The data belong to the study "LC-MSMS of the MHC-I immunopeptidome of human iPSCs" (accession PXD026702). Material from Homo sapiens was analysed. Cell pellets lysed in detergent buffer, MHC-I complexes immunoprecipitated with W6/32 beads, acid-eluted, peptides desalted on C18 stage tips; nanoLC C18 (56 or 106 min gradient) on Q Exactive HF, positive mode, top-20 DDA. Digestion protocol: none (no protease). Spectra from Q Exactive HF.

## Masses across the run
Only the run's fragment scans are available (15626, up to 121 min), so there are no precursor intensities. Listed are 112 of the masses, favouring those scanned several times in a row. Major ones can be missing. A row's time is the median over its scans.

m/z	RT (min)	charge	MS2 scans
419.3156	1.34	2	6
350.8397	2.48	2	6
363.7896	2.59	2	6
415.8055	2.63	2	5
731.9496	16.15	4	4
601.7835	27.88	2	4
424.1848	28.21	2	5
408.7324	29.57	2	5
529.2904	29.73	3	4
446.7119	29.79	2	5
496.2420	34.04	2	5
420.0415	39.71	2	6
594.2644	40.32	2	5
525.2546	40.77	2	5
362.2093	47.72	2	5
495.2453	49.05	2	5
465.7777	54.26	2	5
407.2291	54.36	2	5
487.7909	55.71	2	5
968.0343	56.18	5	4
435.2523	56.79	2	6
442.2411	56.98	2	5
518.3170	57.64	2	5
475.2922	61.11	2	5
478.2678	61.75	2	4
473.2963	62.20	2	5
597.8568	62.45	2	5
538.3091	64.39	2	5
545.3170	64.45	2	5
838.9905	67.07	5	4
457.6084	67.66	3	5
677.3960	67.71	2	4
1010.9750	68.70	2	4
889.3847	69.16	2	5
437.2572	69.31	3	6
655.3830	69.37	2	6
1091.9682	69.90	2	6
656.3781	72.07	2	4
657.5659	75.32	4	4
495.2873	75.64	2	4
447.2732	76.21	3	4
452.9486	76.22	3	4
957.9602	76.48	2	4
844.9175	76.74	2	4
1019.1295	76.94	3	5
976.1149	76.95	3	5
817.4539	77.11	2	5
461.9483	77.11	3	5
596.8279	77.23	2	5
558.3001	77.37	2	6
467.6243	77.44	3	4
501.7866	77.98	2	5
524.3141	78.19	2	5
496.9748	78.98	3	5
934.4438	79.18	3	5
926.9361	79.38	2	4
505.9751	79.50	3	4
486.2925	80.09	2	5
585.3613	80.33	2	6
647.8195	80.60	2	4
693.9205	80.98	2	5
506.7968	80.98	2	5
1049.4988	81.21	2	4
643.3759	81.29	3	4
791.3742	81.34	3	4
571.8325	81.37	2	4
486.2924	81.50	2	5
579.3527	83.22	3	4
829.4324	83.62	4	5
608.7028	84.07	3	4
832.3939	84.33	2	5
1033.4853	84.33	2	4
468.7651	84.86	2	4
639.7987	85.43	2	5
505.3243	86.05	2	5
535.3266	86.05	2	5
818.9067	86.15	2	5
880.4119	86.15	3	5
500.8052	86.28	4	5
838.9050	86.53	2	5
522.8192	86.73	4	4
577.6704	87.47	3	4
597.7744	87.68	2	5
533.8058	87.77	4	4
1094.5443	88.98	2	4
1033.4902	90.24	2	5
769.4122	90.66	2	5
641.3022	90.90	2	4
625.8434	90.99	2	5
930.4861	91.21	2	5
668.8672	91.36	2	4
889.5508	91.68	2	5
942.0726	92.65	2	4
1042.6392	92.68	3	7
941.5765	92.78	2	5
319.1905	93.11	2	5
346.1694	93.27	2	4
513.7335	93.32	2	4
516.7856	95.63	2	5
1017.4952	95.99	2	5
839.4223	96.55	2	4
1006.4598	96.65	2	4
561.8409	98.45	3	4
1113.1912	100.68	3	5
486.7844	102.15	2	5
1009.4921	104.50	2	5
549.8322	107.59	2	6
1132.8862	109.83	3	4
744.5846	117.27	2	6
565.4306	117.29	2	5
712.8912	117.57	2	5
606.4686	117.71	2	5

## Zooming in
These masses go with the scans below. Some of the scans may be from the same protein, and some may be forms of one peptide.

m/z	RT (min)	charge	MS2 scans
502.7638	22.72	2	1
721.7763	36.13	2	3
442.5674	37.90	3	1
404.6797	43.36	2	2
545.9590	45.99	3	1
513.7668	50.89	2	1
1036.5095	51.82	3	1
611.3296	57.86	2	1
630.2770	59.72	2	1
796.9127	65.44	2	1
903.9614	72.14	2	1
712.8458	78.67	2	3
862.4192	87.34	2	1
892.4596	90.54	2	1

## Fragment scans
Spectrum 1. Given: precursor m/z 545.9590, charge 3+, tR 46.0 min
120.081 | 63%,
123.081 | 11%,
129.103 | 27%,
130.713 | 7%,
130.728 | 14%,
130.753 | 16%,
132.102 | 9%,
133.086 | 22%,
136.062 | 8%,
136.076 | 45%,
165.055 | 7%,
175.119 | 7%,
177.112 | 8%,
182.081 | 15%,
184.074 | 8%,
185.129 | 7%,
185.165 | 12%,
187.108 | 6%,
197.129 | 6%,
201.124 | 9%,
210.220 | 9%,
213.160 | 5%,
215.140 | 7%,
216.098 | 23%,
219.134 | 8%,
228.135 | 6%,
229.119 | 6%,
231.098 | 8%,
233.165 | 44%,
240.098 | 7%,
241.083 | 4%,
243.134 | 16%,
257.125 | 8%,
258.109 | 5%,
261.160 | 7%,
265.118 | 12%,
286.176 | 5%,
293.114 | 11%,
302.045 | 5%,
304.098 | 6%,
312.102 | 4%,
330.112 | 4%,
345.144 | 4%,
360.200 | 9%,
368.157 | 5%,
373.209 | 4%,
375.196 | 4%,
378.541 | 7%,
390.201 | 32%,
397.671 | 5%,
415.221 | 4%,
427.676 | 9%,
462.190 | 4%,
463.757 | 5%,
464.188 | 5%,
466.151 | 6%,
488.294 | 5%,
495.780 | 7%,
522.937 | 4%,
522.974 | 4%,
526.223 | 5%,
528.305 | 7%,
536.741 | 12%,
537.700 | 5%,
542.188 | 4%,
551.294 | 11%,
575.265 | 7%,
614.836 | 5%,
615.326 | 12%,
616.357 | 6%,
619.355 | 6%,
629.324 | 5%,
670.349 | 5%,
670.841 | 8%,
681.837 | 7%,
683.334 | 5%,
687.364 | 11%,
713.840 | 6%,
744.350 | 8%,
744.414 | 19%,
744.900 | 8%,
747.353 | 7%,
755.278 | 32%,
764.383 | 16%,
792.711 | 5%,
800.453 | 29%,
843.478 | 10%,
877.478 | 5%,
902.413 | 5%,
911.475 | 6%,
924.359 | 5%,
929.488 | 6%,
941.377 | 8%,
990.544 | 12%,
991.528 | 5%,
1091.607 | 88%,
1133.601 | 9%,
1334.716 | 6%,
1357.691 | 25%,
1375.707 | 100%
Candidates: {"FIEQQFVQQKGQR": "very strong, 99%"}
From: Probable E3 ubiquitin-protein ligase DTX2 (DTX2, Q86UW9)
Labelled peaks: y(1) 175.119, y(3) 360.200, y(4) 488.294, y(5) 616.357, y(6) 744.414, y(7) 843.478, y(8) 990.544, y(8)^2+ 495.780, y(11) 1375.707, y(12)^2+ 744.900, b(2) 261.160, b(3) 390.201, y(9)-17^2+ 551.294, y(10)-17^2+ 615.326, y(11)-18 1357.691, a(2) 233.165, imm. F 120.081

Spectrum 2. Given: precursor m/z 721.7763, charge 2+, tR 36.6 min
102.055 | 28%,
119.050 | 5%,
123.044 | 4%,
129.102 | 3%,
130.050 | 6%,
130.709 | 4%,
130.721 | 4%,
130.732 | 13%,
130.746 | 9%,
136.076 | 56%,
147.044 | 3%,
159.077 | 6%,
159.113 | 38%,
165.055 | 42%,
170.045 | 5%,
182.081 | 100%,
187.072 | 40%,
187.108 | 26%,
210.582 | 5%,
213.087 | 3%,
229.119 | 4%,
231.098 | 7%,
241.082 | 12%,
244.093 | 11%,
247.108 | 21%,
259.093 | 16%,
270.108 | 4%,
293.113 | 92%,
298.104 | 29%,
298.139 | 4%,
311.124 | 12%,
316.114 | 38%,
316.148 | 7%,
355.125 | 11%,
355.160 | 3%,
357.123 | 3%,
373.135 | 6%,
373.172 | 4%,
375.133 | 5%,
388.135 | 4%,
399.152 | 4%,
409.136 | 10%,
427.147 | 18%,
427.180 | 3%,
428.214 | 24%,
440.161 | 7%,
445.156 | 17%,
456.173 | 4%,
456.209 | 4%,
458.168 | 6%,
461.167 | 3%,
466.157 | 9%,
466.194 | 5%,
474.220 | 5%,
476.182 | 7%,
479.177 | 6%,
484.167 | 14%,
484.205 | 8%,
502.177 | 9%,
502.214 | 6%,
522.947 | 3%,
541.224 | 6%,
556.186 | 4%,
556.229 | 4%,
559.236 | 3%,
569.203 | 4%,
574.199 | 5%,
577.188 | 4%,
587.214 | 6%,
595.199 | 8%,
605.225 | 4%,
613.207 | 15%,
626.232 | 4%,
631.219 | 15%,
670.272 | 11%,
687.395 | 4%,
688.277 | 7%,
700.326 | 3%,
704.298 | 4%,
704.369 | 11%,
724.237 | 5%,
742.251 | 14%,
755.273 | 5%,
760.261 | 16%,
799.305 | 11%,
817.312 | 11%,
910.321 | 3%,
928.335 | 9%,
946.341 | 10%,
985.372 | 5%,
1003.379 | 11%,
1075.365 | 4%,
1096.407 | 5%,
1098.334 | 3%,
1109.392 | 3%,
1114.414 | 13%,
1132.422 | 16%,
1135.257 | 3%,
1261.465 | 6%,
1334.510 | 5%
Candidates: {"SVEGEGEEEGEEY": "very strong, 99%"}
From: Tubulin alpha-1B chain (TUBA1B, P68363) (or a close relative)
Labelled peaks: y(1) 182.081, y(2) 311.124, y(3) 440.161, y(5) 626.232, y(6) 755.273, b(2) 187.108, b(3) 316.148, b(4) 373.172, b(5) 502.214, b(6) 559.236, b(7) 688.277, b(8) 817.312, b(10) 1003.379, b(11) 1132.422, b(12) 1261.465, y(2)-18 293.113, y(4)-18 479.177, y(10)-18 1109.392, b(3)-18 298.139, b(4)-18 355.160, b(5)-18 484.205, b(6)-18 541.224, b(7)-18 670.272, b(8)-18 799.305, b(10)-18 985.372, b(11)-18 1114.414, a(2) 159.113, a(5) 474.220, internal EG-28 159.077, internal EG 187.072, internal VE 229.119, internal EE-28 231.098, internal EE-18 241.082, internal GEG 244.093, internal EE 259.093, internal EGE-18 298.104, internal EGE 316.114, internal EGEG 373.135, internal EEE 388.135, internal EGEE 445.156, imm. E 102.055, imm. Y 136.076

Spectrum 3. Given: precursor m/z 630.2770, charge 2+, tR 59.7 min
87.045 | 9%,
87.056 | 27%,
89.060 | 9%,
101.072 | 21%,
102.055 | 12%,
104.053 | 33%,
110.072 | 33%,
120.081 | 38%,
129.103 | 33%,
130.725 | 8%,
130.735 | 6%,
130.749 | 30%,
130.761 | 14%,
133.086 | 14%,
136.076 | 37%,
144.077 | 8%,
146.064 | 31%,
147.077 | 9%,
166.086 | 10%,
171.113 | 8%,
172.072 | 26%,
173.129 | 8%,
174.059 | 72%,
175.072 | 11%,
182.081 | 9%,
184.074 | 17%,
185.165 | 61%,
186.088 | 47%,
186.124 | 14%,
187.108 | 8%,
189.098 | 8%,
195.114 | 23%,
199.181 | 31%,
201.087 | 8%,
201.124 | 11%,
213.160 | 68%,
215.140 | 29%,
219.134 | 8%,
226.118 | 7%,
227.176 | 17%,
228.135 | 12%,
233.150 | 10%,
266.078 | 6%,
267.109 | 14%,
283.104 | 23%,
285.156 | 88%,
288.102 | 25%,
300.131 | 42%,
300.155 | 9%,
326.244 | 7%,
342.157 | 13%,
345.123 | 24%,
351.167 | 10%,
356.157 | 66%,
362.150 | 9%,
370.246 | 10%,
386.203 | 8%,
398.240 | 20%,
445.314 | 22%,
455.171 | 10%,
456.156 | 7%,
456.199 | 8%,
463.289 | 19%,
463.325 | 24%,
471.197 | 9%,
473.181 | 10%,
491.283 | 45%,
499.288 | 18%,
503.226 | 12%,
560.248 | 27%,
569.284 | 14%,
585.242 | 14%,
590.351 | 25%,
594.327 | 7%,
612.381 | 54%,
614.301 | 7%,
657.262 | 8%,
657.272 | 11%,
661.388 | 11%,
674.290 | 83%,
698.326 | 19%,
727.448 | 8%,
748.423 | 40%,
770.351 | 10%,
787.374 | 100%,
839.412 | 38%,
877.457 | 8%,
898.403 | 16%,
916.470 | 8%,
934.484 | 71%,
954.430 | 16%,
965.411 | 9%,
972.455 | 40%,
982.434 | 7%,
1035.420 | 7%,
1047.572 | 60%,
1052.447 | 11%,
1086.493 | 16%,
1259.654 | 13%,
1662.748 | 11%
Candidates: {"(ac)-MNGQLNGFHEA": "very strong, 99%"}
From: S-adenosylmethionine synthase isoform type-2 (MAT2A, P31153)
Labelled peaks: y(3) 356.157, y(4) 503.226, y(5) 560.248, y(6) 674.290, y(7) 787.374, y(9) 972.455, y(10) 1086.493, b(1) 174.059, b(2) 288.102, b(3) 345.123, b(4) 473.181, y(2)-18 201.087, y(6)-17 657.262, y(7)-17 770.351, y(8)-17 898.403, b(4)-18 455.171, b(4)-17 456.156, a(1) 146.064, internal LNG 285.156, internal NGQ 300.131, internal GFH 342.157, internal NGFH 456.199, internal GFHE 471.197, imm. N 87.056, imm. Q 101.072, imm. E 102.055, imm. M 104.053, imm. H 110.072, imm. F 120.081

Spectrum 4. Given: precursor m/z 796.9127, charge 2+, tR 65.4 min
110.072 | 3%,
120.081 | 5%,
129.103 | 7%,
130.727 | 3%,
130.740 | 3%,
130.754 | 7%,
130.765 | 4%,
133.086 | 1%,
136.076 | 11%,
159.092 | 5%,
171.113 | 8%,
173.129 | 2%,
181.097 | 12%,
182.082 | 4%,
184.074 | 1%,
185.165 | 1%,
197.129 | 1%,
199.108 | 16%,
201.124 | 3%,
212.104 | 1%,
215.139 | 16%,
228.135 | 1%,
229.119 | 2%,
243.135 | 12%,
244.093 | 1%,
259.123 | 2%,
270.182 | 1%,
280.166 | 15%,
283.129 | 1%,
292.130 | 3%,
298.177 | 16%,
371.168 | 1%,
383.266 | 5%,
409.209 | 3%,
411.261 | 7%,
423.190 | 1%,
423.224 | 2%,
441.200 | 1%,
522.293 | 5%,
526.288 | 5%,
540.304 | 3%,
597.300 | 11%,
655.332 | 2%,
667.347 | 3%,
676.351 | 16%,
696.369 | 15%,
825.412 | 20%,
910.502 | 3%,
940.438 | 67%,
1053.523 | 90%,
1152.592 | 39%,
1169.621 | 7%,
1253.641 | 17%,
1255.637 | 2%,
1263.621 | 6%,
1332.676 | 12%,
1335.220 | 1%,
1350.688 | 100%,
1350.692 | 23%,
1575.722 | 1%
Candidates: {"LEPTVIDEVRTGTY": "very strong, 99%"}
From: Tubulin alpha-1B chain (TUBA1B, P68363) (or a close relative)
Labelled peaks: y(1) 182.082, y(2) 283.129, y(4) 441.200, y(5) 597.300, y(6) 696.369, y(7) 825.412, y(8) 940.438, y(9) 1053.523, y(10) 1152.592, y(11) 1253.641, y(12) 1350.692, b(2) 243.135, b(5) 540.304, y(4)-18 423.190, y(12)-18 1332.676, b(4)-18 423.224, b(5)-18 522.293, a(2) 215.139, internal PT-28 171.113, internal TV-28 173.129, internal PT-18 181.097, internal PT 199.108, internal TV 201.124, internal ID 229.119, internal PTV-18 280.166, internal PTV 298.177, internal PTVI 411.261, internal PTVID 526.288, internal PTVIDE 655.332, imm. Y 136.076

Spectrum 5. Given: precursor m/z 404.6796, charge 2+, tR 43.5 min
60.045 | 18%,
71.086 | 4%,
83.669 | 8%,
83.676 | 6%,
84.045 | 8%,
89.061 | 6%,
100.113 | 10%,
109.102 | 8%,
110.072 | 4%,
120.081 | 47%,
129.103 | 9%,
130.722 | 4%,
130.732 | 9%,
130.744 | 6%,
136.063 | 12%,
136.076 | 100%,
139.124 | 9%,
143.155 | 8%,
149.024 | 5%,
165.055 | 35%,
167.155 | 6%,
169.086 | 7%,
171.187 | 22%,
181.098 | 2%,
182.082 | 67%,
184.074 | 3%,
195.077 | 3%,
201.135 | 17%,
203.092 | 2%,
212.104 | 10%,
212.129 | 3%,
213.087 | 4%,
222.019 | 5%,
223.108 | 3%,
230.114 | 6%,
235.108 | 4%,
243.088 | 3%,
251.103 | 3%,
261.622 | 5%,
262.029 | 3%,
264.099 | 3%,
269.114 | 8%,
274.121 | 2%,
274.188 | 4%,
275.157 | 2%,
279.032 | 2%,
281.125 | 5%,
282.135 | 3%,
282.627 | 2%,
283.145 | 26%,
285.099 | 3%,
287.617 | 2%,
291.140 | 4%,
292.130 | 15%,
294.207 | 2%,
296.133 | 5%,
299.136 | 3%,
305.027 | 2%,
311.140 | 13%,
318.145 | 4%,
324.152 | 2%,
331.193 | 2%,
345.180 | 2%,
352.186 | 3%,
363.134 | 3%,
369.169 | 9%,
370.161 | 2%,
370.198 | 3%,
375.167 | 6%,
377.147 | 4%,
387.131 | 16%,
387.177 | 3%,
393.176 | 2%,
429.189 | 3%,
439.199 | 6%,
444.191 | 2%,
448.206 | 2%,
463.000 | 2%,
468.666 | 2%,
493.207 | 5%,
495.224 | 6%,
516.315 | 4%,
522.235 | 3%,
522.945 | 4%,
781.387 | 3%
Candidates: no confident match

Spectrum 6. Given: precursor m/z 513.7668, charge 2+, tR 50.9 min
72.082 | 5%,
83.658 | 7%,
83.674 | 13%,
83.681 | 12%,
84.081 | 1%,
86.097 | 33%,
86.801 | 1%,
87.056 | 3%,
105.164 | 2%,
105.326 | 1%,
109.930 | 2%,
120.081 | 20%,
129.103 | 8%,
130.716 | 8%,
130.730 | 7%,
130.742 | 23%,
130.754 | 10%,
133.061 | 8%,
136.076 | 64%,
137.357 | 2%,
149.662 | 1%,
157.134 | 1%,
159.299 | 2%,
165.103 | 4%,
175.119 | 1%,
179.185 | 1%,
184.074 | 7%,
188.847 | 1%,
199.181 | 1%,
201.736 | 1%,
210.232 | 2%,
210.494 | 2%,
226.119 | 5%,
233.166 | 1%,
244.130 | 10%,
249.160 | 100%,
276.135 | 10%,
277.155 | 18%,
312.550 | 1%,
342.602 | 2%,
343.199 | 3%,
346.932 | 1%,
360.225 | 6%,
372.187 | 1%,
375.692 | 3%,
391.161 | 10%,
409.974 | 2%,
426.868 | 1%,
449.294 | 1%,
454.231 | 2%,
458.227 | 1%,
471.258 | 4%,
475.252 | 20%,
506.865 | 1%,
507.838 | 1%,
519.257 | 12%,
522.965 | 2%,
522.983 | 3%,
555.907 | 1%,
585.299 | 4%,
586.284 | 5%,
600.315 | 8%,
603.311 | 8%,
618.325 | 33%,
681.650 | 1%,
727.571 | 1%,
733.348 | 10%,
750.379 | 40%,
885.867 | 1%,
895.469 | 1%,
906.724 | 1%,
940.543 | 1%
Candidates: {"YIFQDKVN": "very strong, 98%"}
From: Serine/threonine-protein phosphatase 2A 55 kDa regulatory subunit B alpha isoform (PPP2R2A, P63151) (or a close relative)
Labelled peaks: y(1) 133.061, y(3) 360.225, y(4) 475.252, y(5) 603.311, y(6) 750.379, y(6)^2+ 375.692, b(2) 277.155, y(3)-17 343.199, y(4)-17 458.227, y(5)-18 585.299, y(5)-17 586.284, y(6)-17 733.348, a(2) 249.160, internal DK 244.130, internal FQ 276.135, internal QDK 372.187, internal FQD 391.161, internal QDKV 471.258, internal FQDK 519.257, imm. V 72.082, imm. K-17 84.081, imm. L/I 86.097, imm. N 87.056, imm. F 120.081, imm. Y 136.076

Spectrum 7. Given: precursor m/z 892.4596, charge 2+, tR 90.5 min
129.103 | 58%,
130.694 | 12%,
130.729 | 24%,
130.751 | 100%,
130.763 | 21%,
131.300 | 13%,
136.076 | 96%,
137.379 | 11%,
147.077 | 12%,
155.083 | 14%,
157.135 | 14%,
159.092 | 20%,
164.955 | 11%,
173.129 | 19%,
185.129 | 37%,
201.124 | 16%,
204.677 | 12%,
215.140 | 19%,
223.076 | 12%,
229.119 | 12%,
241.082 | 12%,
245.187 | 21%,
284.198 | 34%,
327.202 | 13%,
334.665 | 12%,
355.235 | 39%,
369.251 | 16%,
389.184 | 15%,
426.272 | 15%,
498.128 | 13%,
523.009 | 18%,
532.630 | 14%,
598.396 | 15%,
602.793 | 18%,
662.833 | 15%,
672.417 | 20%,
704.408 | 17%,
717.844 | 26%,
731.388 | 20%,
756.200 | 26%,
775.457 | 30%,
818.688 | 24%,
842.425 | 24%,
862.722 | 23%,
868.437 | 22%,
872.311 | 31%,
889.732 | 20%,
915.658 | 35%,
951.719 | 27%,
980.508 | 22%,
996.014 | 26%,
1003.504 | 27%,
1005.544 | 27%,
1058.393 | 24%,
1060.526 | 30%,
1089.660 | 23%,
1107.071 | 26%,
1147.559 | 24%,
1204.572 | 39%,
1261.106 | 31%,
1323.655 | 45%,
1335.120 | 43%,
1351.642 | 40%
Candidates: {"LVFHSFGGGTGSGFTSLL": "strong, 90%"}
From: Tubulin alpha-1B chain (TUBA1B, P68363) (or a close relative)
Labelled peaks: y(2) 245.187, b(6) 731.388, b(10) 1003.504, b(11) 1060.526, b(12) 1147.559, b(13) 1204.572, b(13)^2+ 602.793, b(14) 1351.642, b(15)-18^2+ 717.844, a(14) 1323.655

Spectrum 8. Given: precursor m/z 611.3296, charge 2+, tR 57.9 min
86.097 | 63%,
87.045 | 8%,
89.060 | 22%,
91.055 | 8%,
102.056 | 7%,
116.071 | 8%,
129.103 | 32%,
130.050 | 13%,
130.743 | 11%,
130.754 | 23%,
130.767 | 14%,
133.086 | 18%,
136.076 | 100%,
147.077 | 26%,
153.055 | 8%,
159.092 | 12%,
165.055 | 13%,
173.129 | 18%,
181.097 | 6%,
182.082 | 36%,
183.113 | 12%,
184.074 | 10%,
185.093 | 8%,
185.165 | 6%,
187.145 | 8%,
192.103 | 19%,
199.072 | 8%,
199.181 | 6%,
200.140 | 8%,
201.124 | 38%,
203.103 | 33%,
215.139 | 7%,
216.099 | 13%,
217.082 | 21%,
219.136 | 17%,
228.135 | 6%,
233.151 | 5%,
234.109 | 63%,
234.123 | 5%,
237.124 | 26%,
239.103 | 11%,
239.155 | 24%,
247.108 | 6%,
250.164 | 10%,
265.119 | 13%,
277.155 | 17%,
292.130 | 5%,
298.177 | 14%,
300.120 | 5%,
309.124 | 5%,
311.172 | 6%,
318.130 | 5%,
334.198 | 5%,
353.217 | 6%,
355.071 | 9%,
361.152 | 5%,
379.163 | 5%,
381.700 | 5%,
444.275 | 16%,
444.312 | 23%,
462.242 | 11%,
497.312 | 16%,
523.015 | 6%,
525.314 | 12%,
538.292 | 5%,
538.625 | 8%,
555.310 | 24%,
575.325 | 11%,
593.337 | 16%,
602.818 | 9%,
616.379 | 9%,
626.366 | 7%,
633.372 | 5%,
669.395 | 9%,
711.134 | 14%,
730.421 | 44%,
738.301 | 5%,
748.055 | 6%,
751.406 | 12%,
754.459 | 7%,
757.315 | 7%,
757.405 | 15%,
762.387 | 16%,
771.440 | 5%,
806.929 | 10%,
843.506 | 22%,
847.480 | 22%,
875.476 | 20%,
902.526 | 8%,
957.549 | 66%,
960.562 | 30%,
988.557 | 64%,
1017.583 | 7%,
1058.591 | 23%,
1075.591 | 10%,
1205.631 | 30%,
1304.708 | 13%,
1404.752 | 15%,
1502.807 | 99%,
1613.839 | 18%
Candidates: {"YTNLNRLISQ": "strong, 90%"}
From: Tubulin alpha-1B chain (TUBA1B, P68363) (or a close relative)
Labelled peaks: y(1) 147.077, y(2) 234.109, y(5) 616.379, y(6) 730.421, y(7) 843.506, y(8) 957.549, y(9) 1058.591, b(2) 265.119, b(3) 379.163, b(6) 762.387, b(6)^2+ 381.700, b(7) 875.476, b(8) 988.557, b(9) 1075.591, y(1)-17 130.050, y(2)-18 216.099, y(2)-17 217.082, b(2)-18 247.108, b(3)-18 361.152, a(2) 237.124, a(7) 847.480, a(8) 960.562, p-17^2+ 602.818, imm. L/I 86.097, imm. Y 136.076

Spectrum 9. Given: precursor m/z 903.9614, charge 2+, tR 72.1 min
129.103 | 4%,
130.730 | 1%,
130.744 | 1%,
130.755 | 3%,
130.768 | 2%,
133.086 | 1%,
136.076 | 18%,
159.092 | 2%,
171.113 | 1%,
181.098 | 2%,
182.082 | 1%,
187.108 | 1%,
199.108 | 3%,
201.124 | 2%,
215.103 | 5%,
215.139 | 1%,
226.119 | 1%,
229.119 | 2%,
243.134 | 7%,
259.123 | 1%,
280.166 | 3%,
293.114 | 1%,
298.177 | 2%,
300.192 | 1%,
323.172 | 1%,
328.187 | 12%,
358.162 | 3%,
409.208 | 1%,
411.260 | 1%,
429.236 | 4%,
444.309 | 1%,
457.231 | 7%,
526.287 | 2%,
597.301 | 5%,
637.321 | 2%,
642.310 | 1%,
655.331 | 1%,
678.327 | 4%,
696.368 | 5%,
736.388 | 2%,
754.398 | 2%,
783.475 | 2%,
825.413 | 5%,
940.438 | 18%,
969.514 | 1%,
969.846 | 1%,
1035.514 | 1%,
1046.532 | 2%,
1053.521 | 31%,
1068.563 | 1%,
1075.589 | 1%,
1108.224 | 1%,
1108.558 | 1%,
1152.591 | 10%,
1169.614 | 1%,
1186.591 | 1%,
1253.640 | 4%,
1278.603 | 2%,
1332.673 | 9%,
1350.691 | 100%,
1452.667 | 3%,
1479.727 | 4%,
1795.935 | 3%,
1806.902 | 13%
Against scan 4, this peptide measures about 214.10 Da heavier. Recurring here: that scan's y(5), y(6), y(7), y(8), y(9), y(10), y(11) and y(12). Shifted by that mass: that scan's b(2) to 457.231 (b(4) here), b(5) to 754.398 (b(7) here).
Candidates: {"VDLEPTVIDEVRTGTY": "very strong, 99%"}
From: Tubulin alpha-1B chain (TUBA1B, P68363) (or a close relative)
Labelled peaks: y(1) 182.082, y(5) 597.301, y(6) 696.368, y(7) 825.413, y(8) 940.438, y(9) 1053.521, y(10) 1152.591, y(11) 1253.640, y(12) 1350.691, y(13) 1479.727, b(2) 215.103, b(3) 328.187, b(4) 457.231, b(6) 655.331, b(7) 754.398, y(9)-18 1035.514, y(12)-18 1332.673, b(6)-18 637.321, b(7)-18 736.388, a(2) 187.108, a(3) 300.192, a(4) 429.236, internal PT-28 171.113, internal PT-18 181.098, internal PT 199.108, internal TV 201.124, internal LE-28 215.139, internal DL 229.119, internal LE 243.134, internal PTV-18 280.166, internal PTV 298.177, internal DLE 358.162, internal PTVI 411.260, internal PTVID 526.287, imm. Y 136.076

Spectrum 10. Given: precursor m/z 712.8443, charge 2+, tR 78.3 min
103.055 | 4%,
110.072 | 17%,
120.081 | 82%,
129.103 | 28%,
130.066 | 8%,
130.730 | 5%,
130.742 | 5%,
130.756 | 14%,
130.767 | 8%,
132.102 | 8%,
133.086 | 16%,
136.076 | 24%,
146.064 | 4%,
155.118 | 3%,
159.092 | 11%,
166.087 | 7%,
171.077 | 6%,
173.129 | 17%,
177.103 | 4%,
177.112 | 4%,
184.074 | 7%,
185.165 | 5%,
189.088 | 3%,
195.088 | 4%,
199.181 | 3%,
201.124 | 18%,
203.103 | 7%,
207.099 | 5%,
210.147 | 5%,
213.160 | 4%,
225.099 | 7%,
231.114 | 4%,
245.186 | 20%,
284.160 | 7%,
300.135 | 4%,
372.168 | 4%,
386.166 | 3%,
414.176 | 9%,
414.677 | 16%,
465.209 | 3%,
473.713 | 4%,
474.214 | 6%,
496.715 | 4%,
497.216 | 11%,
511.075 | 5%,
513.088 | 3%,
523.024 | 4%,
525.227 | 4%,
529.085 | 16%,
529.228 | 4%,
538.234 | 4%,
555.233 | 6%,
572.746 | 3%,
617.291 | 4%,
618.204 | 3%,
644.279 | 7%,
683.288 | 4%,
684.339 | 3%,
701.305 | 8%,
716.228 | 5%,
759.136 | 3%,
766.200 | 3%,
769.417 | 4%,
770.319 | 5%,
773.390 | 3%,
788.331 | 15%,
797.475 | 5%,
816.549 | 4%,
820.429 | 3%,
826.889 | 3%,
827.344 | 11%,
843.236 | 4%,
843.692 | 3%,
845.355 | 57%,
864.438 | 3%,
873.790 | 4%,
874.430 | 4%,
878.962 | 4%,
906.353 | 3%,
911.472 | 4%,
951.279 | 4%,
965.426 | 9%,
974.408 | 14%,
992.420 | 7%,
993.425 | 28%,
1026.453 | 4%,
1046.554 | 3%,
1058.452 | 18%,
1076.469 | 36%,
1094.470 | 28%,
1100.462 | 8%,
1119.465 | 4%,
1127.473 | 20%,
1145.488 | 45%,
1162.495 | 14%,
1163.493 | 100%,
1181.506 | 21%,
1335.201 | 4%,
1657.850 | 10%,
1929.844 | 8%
Compared with scan 7, the neutral mass is about 359.23 Da lighter. The peaks in common include that scan's y(2). Moved by the same mass: that scan's b(6) to 372.168 (b(3) here), b(10) to 644.279 (b(7) here), b(11) to 701.305 (b(8) here), b(12) to 788.331 (b(9) here), b(13) to 845.355 (b(10) here).
Candidates: {"HSFGGGTGSGFTSLL": "very strong, 99%"}
From: Tubulin alpha-1B chain (TUBA1B, P68363) (or a close relative)
Labelled peaks: y(1) 132.102, y(2) 245.186, b(2) 225.099, b(3) 372.168, b(7) 644.279, b(8) 701.305, b(9) 788.331, b(10) 845.355, b(11) 992.420, b(11)^2+ 496.715, b(6)-18 525.227, b(8)-18 683.288, b(9)-18 770.319, b(10)-18 827.344, b(10)-18^2+ 414.176, b(11)-18 974.408, b(12)-18^2+ 538.234, b(13)-18 1162.495, imm. H 110.072, imm. F 120.081

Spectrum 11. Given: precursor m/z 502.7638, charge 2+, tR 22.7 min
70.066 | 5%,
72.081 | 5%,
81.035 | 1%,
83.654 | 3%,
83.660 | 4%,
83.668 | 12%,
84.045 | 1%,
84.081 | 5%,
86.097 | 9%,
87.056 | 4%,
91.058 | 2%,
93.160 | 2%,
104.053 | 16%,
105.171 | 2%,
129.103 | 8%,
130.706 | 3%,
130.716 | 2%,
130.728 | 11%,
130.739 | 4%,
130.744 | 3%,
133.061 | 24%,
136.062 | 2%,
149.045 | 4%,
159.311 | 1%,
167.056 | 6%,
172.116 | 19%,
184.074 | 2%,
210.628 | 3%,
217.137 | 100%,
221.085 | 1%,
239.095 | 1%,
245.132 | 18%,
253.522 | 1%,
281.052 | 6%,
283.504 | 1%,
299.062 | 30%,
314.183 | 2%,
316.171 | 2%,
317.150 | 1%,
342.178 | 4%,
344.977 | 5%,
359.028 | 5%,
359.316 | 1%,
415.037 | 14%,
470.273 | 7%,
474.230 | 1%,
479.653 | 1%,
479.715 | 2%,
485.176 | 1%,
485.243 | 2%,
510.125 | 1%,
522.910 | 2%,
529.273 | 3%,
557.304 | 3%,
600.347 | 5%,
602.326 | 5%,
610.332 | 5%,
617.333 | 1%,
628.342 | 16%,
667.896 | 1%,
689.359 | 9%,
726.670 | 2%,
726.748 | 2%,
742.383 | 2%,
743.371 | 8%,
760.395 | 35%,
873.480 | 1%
Candidates: {"MIASKGQGVN": "very strong, 99%"}
From: Protein SPT2 homolog (SPTY2D1, Q68D10)
Labelled peaks: y(1) 133.061, y(5) 474.230, y(6) 602.326, y(7) 689.359, y(8) 760.395, y(9) 873.480, b(2) 245.132, b(3) 316.171, y(8)-18 742.383, y(8)-17 743.371, a(2) 217.137, internal KGQ 314.183, internal GQGV 342.178, imm. V 72.081, imm. Q-17 84.045, imm. K-17 84.081, imm. L/I 86.097, imm. N 87.056, imm. M 104.053

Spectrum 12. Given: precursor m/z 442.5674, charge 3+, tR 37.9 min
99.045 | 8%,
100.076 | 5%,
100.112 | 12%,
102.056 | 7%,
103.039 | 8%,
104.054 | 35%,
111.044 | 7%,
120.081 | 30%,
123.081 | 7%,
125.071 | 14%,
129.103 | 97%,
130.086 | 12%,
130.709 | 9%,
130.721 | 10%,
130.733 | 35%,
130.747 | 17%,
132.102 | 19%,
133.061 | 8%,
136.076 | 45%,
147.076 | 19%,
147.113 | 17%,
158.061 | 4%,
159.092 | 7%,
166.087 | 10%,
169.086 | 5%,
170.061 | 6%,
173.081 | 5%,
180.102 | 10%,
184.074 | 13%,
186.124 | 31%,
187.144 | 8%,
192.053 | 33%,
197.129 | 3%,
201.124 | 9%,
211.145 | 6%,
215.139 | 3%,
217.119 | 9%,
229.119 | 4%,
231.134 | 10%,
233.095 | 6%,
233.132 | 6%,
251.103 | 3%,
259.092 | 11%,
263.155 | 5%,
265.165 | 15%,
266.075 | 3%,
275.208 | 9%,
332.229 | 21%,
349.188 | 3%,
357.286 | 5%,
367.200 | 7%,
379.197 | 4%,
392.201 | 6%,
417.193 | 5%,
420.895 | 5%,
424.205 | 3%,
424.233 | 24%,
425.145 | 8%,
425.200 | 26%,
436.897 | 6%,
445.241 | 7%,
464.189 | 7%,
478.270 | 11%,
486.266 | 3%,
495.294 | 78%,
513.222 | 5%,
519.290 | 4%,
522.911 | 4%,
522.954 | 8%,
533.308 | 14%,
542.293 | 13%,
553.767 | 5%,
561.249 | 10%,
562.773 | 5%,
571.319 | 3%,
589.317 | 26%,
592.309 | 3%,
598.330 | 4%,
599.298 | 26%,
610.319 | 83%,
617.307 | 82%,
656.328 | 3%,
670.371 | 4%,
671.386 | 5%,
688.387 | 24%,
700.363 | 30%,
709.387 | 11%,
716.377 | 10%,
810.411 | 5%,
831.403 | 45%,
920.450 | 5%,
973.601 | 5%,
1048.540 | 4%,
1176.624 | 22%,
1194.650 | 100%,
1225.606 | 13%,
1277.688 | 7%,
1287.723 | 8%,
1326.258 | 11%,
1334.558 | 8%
Candidates: {"MERLSVDYGKK": "very strong, 99%"}
From: Tubulin alpha-1B chain (TUBA1B, P68363) (or a close relative)
Labelled peaks: y(1) 147.113, y(2) 275.208, y(3) 332.229, y(4) 495.294, y(5) 610.319, y(6) 709.387, y(9)^2+ 533.308, y(10) 1194.650, b(3) 417.193, b(5) 617.307, b(6) 716.377, b(7) 831.403, y(1)-18 129.103, y(1)-17 130.086, y(4)-17 478.270, y(5)-18 592.309, y(10)-17^2+ 589.317, b(5)-18 599.298, a(2) 233.095, p-17^3+ 436.897, internal GK 186.124, internal LS 201.124, internal YGK 349.188, internal ERLS 486.266, imm. E 102.056, imm. M 104.054, imm. Y 136.076

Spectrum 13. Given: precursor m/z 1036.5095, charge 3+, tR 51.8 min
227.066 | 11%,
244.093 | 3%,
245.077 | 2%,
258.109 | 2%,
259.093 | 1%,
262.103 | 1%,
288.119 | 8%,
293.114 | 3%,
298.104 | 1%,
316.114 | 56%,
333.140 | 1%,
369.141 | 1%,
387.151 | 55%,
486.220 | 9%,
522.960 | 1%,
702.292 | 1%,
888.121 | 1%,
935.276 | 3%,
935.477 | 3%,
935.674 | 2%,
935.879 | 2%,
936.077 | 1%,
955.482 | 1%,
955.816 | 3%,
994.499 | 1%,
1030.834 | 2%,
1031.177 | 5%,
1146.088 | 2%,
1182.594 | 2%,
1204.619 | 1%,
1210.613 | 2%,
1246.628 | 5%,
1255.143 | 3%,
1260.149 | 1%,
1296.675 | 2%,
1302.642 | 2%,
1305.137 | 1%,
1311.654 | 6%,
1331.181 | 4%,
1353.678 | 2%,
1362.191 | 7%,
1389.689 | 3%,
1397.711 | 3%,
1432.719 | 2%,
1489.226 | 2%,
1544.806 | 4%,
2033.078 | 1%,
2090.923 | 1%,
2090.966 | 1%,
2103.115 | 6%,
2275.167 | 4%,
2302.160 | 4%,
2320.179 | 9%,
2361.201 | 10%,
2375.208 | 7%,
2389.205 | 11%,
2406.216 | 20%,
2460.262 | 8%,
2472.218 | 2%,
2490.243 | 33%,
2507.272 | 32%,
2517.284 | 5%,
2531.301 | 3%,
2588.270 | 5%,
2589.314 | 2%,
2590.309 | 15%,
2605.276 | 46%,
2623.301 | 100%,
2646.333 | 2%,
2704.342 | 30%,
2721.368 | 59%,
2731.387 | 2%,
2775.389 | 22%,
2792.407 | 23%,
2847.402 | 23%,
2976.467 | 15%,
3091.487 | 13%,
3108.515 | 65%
Candidates: unknown

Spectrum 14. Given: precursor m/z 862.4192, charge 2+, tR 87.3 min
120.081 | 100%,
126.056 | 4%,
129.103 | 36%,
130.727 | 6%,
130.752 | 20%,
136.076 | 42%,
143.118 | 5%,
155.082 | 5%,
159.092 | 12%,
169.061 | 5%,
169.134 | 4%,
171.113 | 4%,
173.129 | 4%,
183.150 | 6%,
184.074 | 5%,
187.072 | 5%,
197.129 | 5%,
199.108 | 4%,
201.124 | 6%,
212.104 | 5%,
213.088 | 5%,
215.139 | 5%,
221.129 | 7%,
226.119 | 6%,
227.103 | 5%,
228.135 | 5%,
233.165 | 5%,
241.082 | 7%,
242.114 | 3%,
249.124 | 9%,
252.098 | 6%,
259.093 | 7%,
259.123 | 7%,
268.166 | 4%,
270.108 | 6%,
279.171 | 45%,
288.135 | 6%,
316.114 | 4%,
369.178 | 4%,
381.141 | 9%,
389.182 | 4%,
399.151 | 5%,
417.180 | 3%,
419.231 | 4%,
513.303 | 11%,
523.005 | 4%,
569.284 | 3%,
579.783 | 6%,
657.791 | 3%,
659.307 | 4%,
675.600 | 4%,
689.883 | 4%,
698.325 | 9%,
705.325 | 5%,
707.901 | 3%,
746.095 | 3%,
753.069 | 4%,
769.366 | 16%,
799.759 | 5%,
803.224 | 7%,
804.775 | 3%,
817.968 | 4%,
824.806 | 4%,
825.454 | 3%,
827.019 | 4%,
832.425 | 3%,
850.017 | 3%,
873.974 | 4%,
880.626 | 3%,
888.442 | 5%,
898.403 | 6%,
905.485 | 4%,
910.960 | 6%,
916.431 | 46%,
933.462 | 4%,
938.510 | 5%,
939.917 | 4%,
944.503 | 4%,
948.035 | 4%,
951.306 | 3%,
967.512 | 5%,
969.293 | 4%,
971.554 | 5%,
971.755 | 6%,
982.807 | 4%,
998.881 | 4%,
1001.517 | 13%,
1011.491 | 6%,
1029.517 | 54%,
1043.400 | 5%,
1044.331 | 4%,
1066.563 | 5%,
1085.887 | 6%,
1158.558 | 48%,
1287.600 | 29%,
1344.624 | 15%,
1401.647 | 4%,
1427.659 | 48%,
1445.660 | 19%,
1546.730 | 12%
Candidates: {"LNGFHEAFIEEGTFL": "very strong, 99%"}
From: S-adenosylmethionine synthase isoform type-2 (MAT2A, P31153)
Labelled peaks: y(2) 279.171, b(2) 228.135, b(5) 569.284, b(6) 698.325, b(7) 769.366, b(8) 916.431, b(9) 1029.517, b(10) 1158.558, b(10)^2+ 579.783, b(11) 1287.600, b(12) 1344.624, b(13) 1445.660, y(4)-18 419.231, b(13)-18 1427.659, a(8) 888.442, a(9) 1001.517, internal EG-18 169.061, internal EG 187.072, internal TF-28 221.129, internal EE-18 241.082, internal TF 249.124, internal EE 259.093, internal EEG 316.114, imm. F 120.081

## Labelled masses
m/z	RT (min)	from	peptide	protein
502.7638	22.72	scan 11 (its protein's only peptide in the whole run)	MIASKGQGVN	SPTY2D1 (rests on one peptide)
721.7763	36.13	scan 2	SVEGEGEEEGEEY	TUBA1B (or a close relative)
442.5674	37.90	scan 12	MERLSVDYGKK	TUBA1B (or a close relative)
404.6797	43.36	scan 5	no label	-
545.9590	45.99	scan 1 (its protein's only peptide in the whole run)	FIEQQFVQQKGQR	DTX2 (rests on one peptide)
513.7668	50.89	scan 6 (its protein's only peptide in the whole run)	YIFQDKVN	PPP2R2A (or a close relative) (rests on one peptide)
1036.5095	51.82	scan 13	no label	-
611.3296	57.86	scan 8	YTNLNRLISQ	TUBA1B (or a close relative)
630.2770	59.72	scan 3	(ac)-MNGQLNGFHEA	MAT2A
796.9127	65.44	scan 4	LEPTVIDEVRTGTY	TUBA1B (or a close relative)
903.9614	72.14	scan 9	VDLEPTVIDEVRTGTY	TUBA1B (or a close relative)
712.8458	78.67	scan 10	HSFGGGTGSGFTSLL	TUBA1B (or a close relative)
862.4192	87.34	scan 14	LNGFHEAFIEEGTFL	MAT2A
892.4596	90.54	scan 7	LVFHSFGGGTGSGFTSLL	TUBA1B (or a close relative)

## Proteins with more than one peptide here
- Scans 2, 4, 7, 8, 9, 10 and 12: 7 peptides of Tubulin alpha-1B chain (TUBA1B, P68363). These scans cover residues 68-83, 136-164, 224-233 and 439-451 of its 451 residues. Each could also come from a close relative.
- Scans 3 and 14: 2 peptides of S-adenosylmethionine synthase isoform type-2 (MAT2A, P31153). These scans cover residues 1-19 of its 395 residues.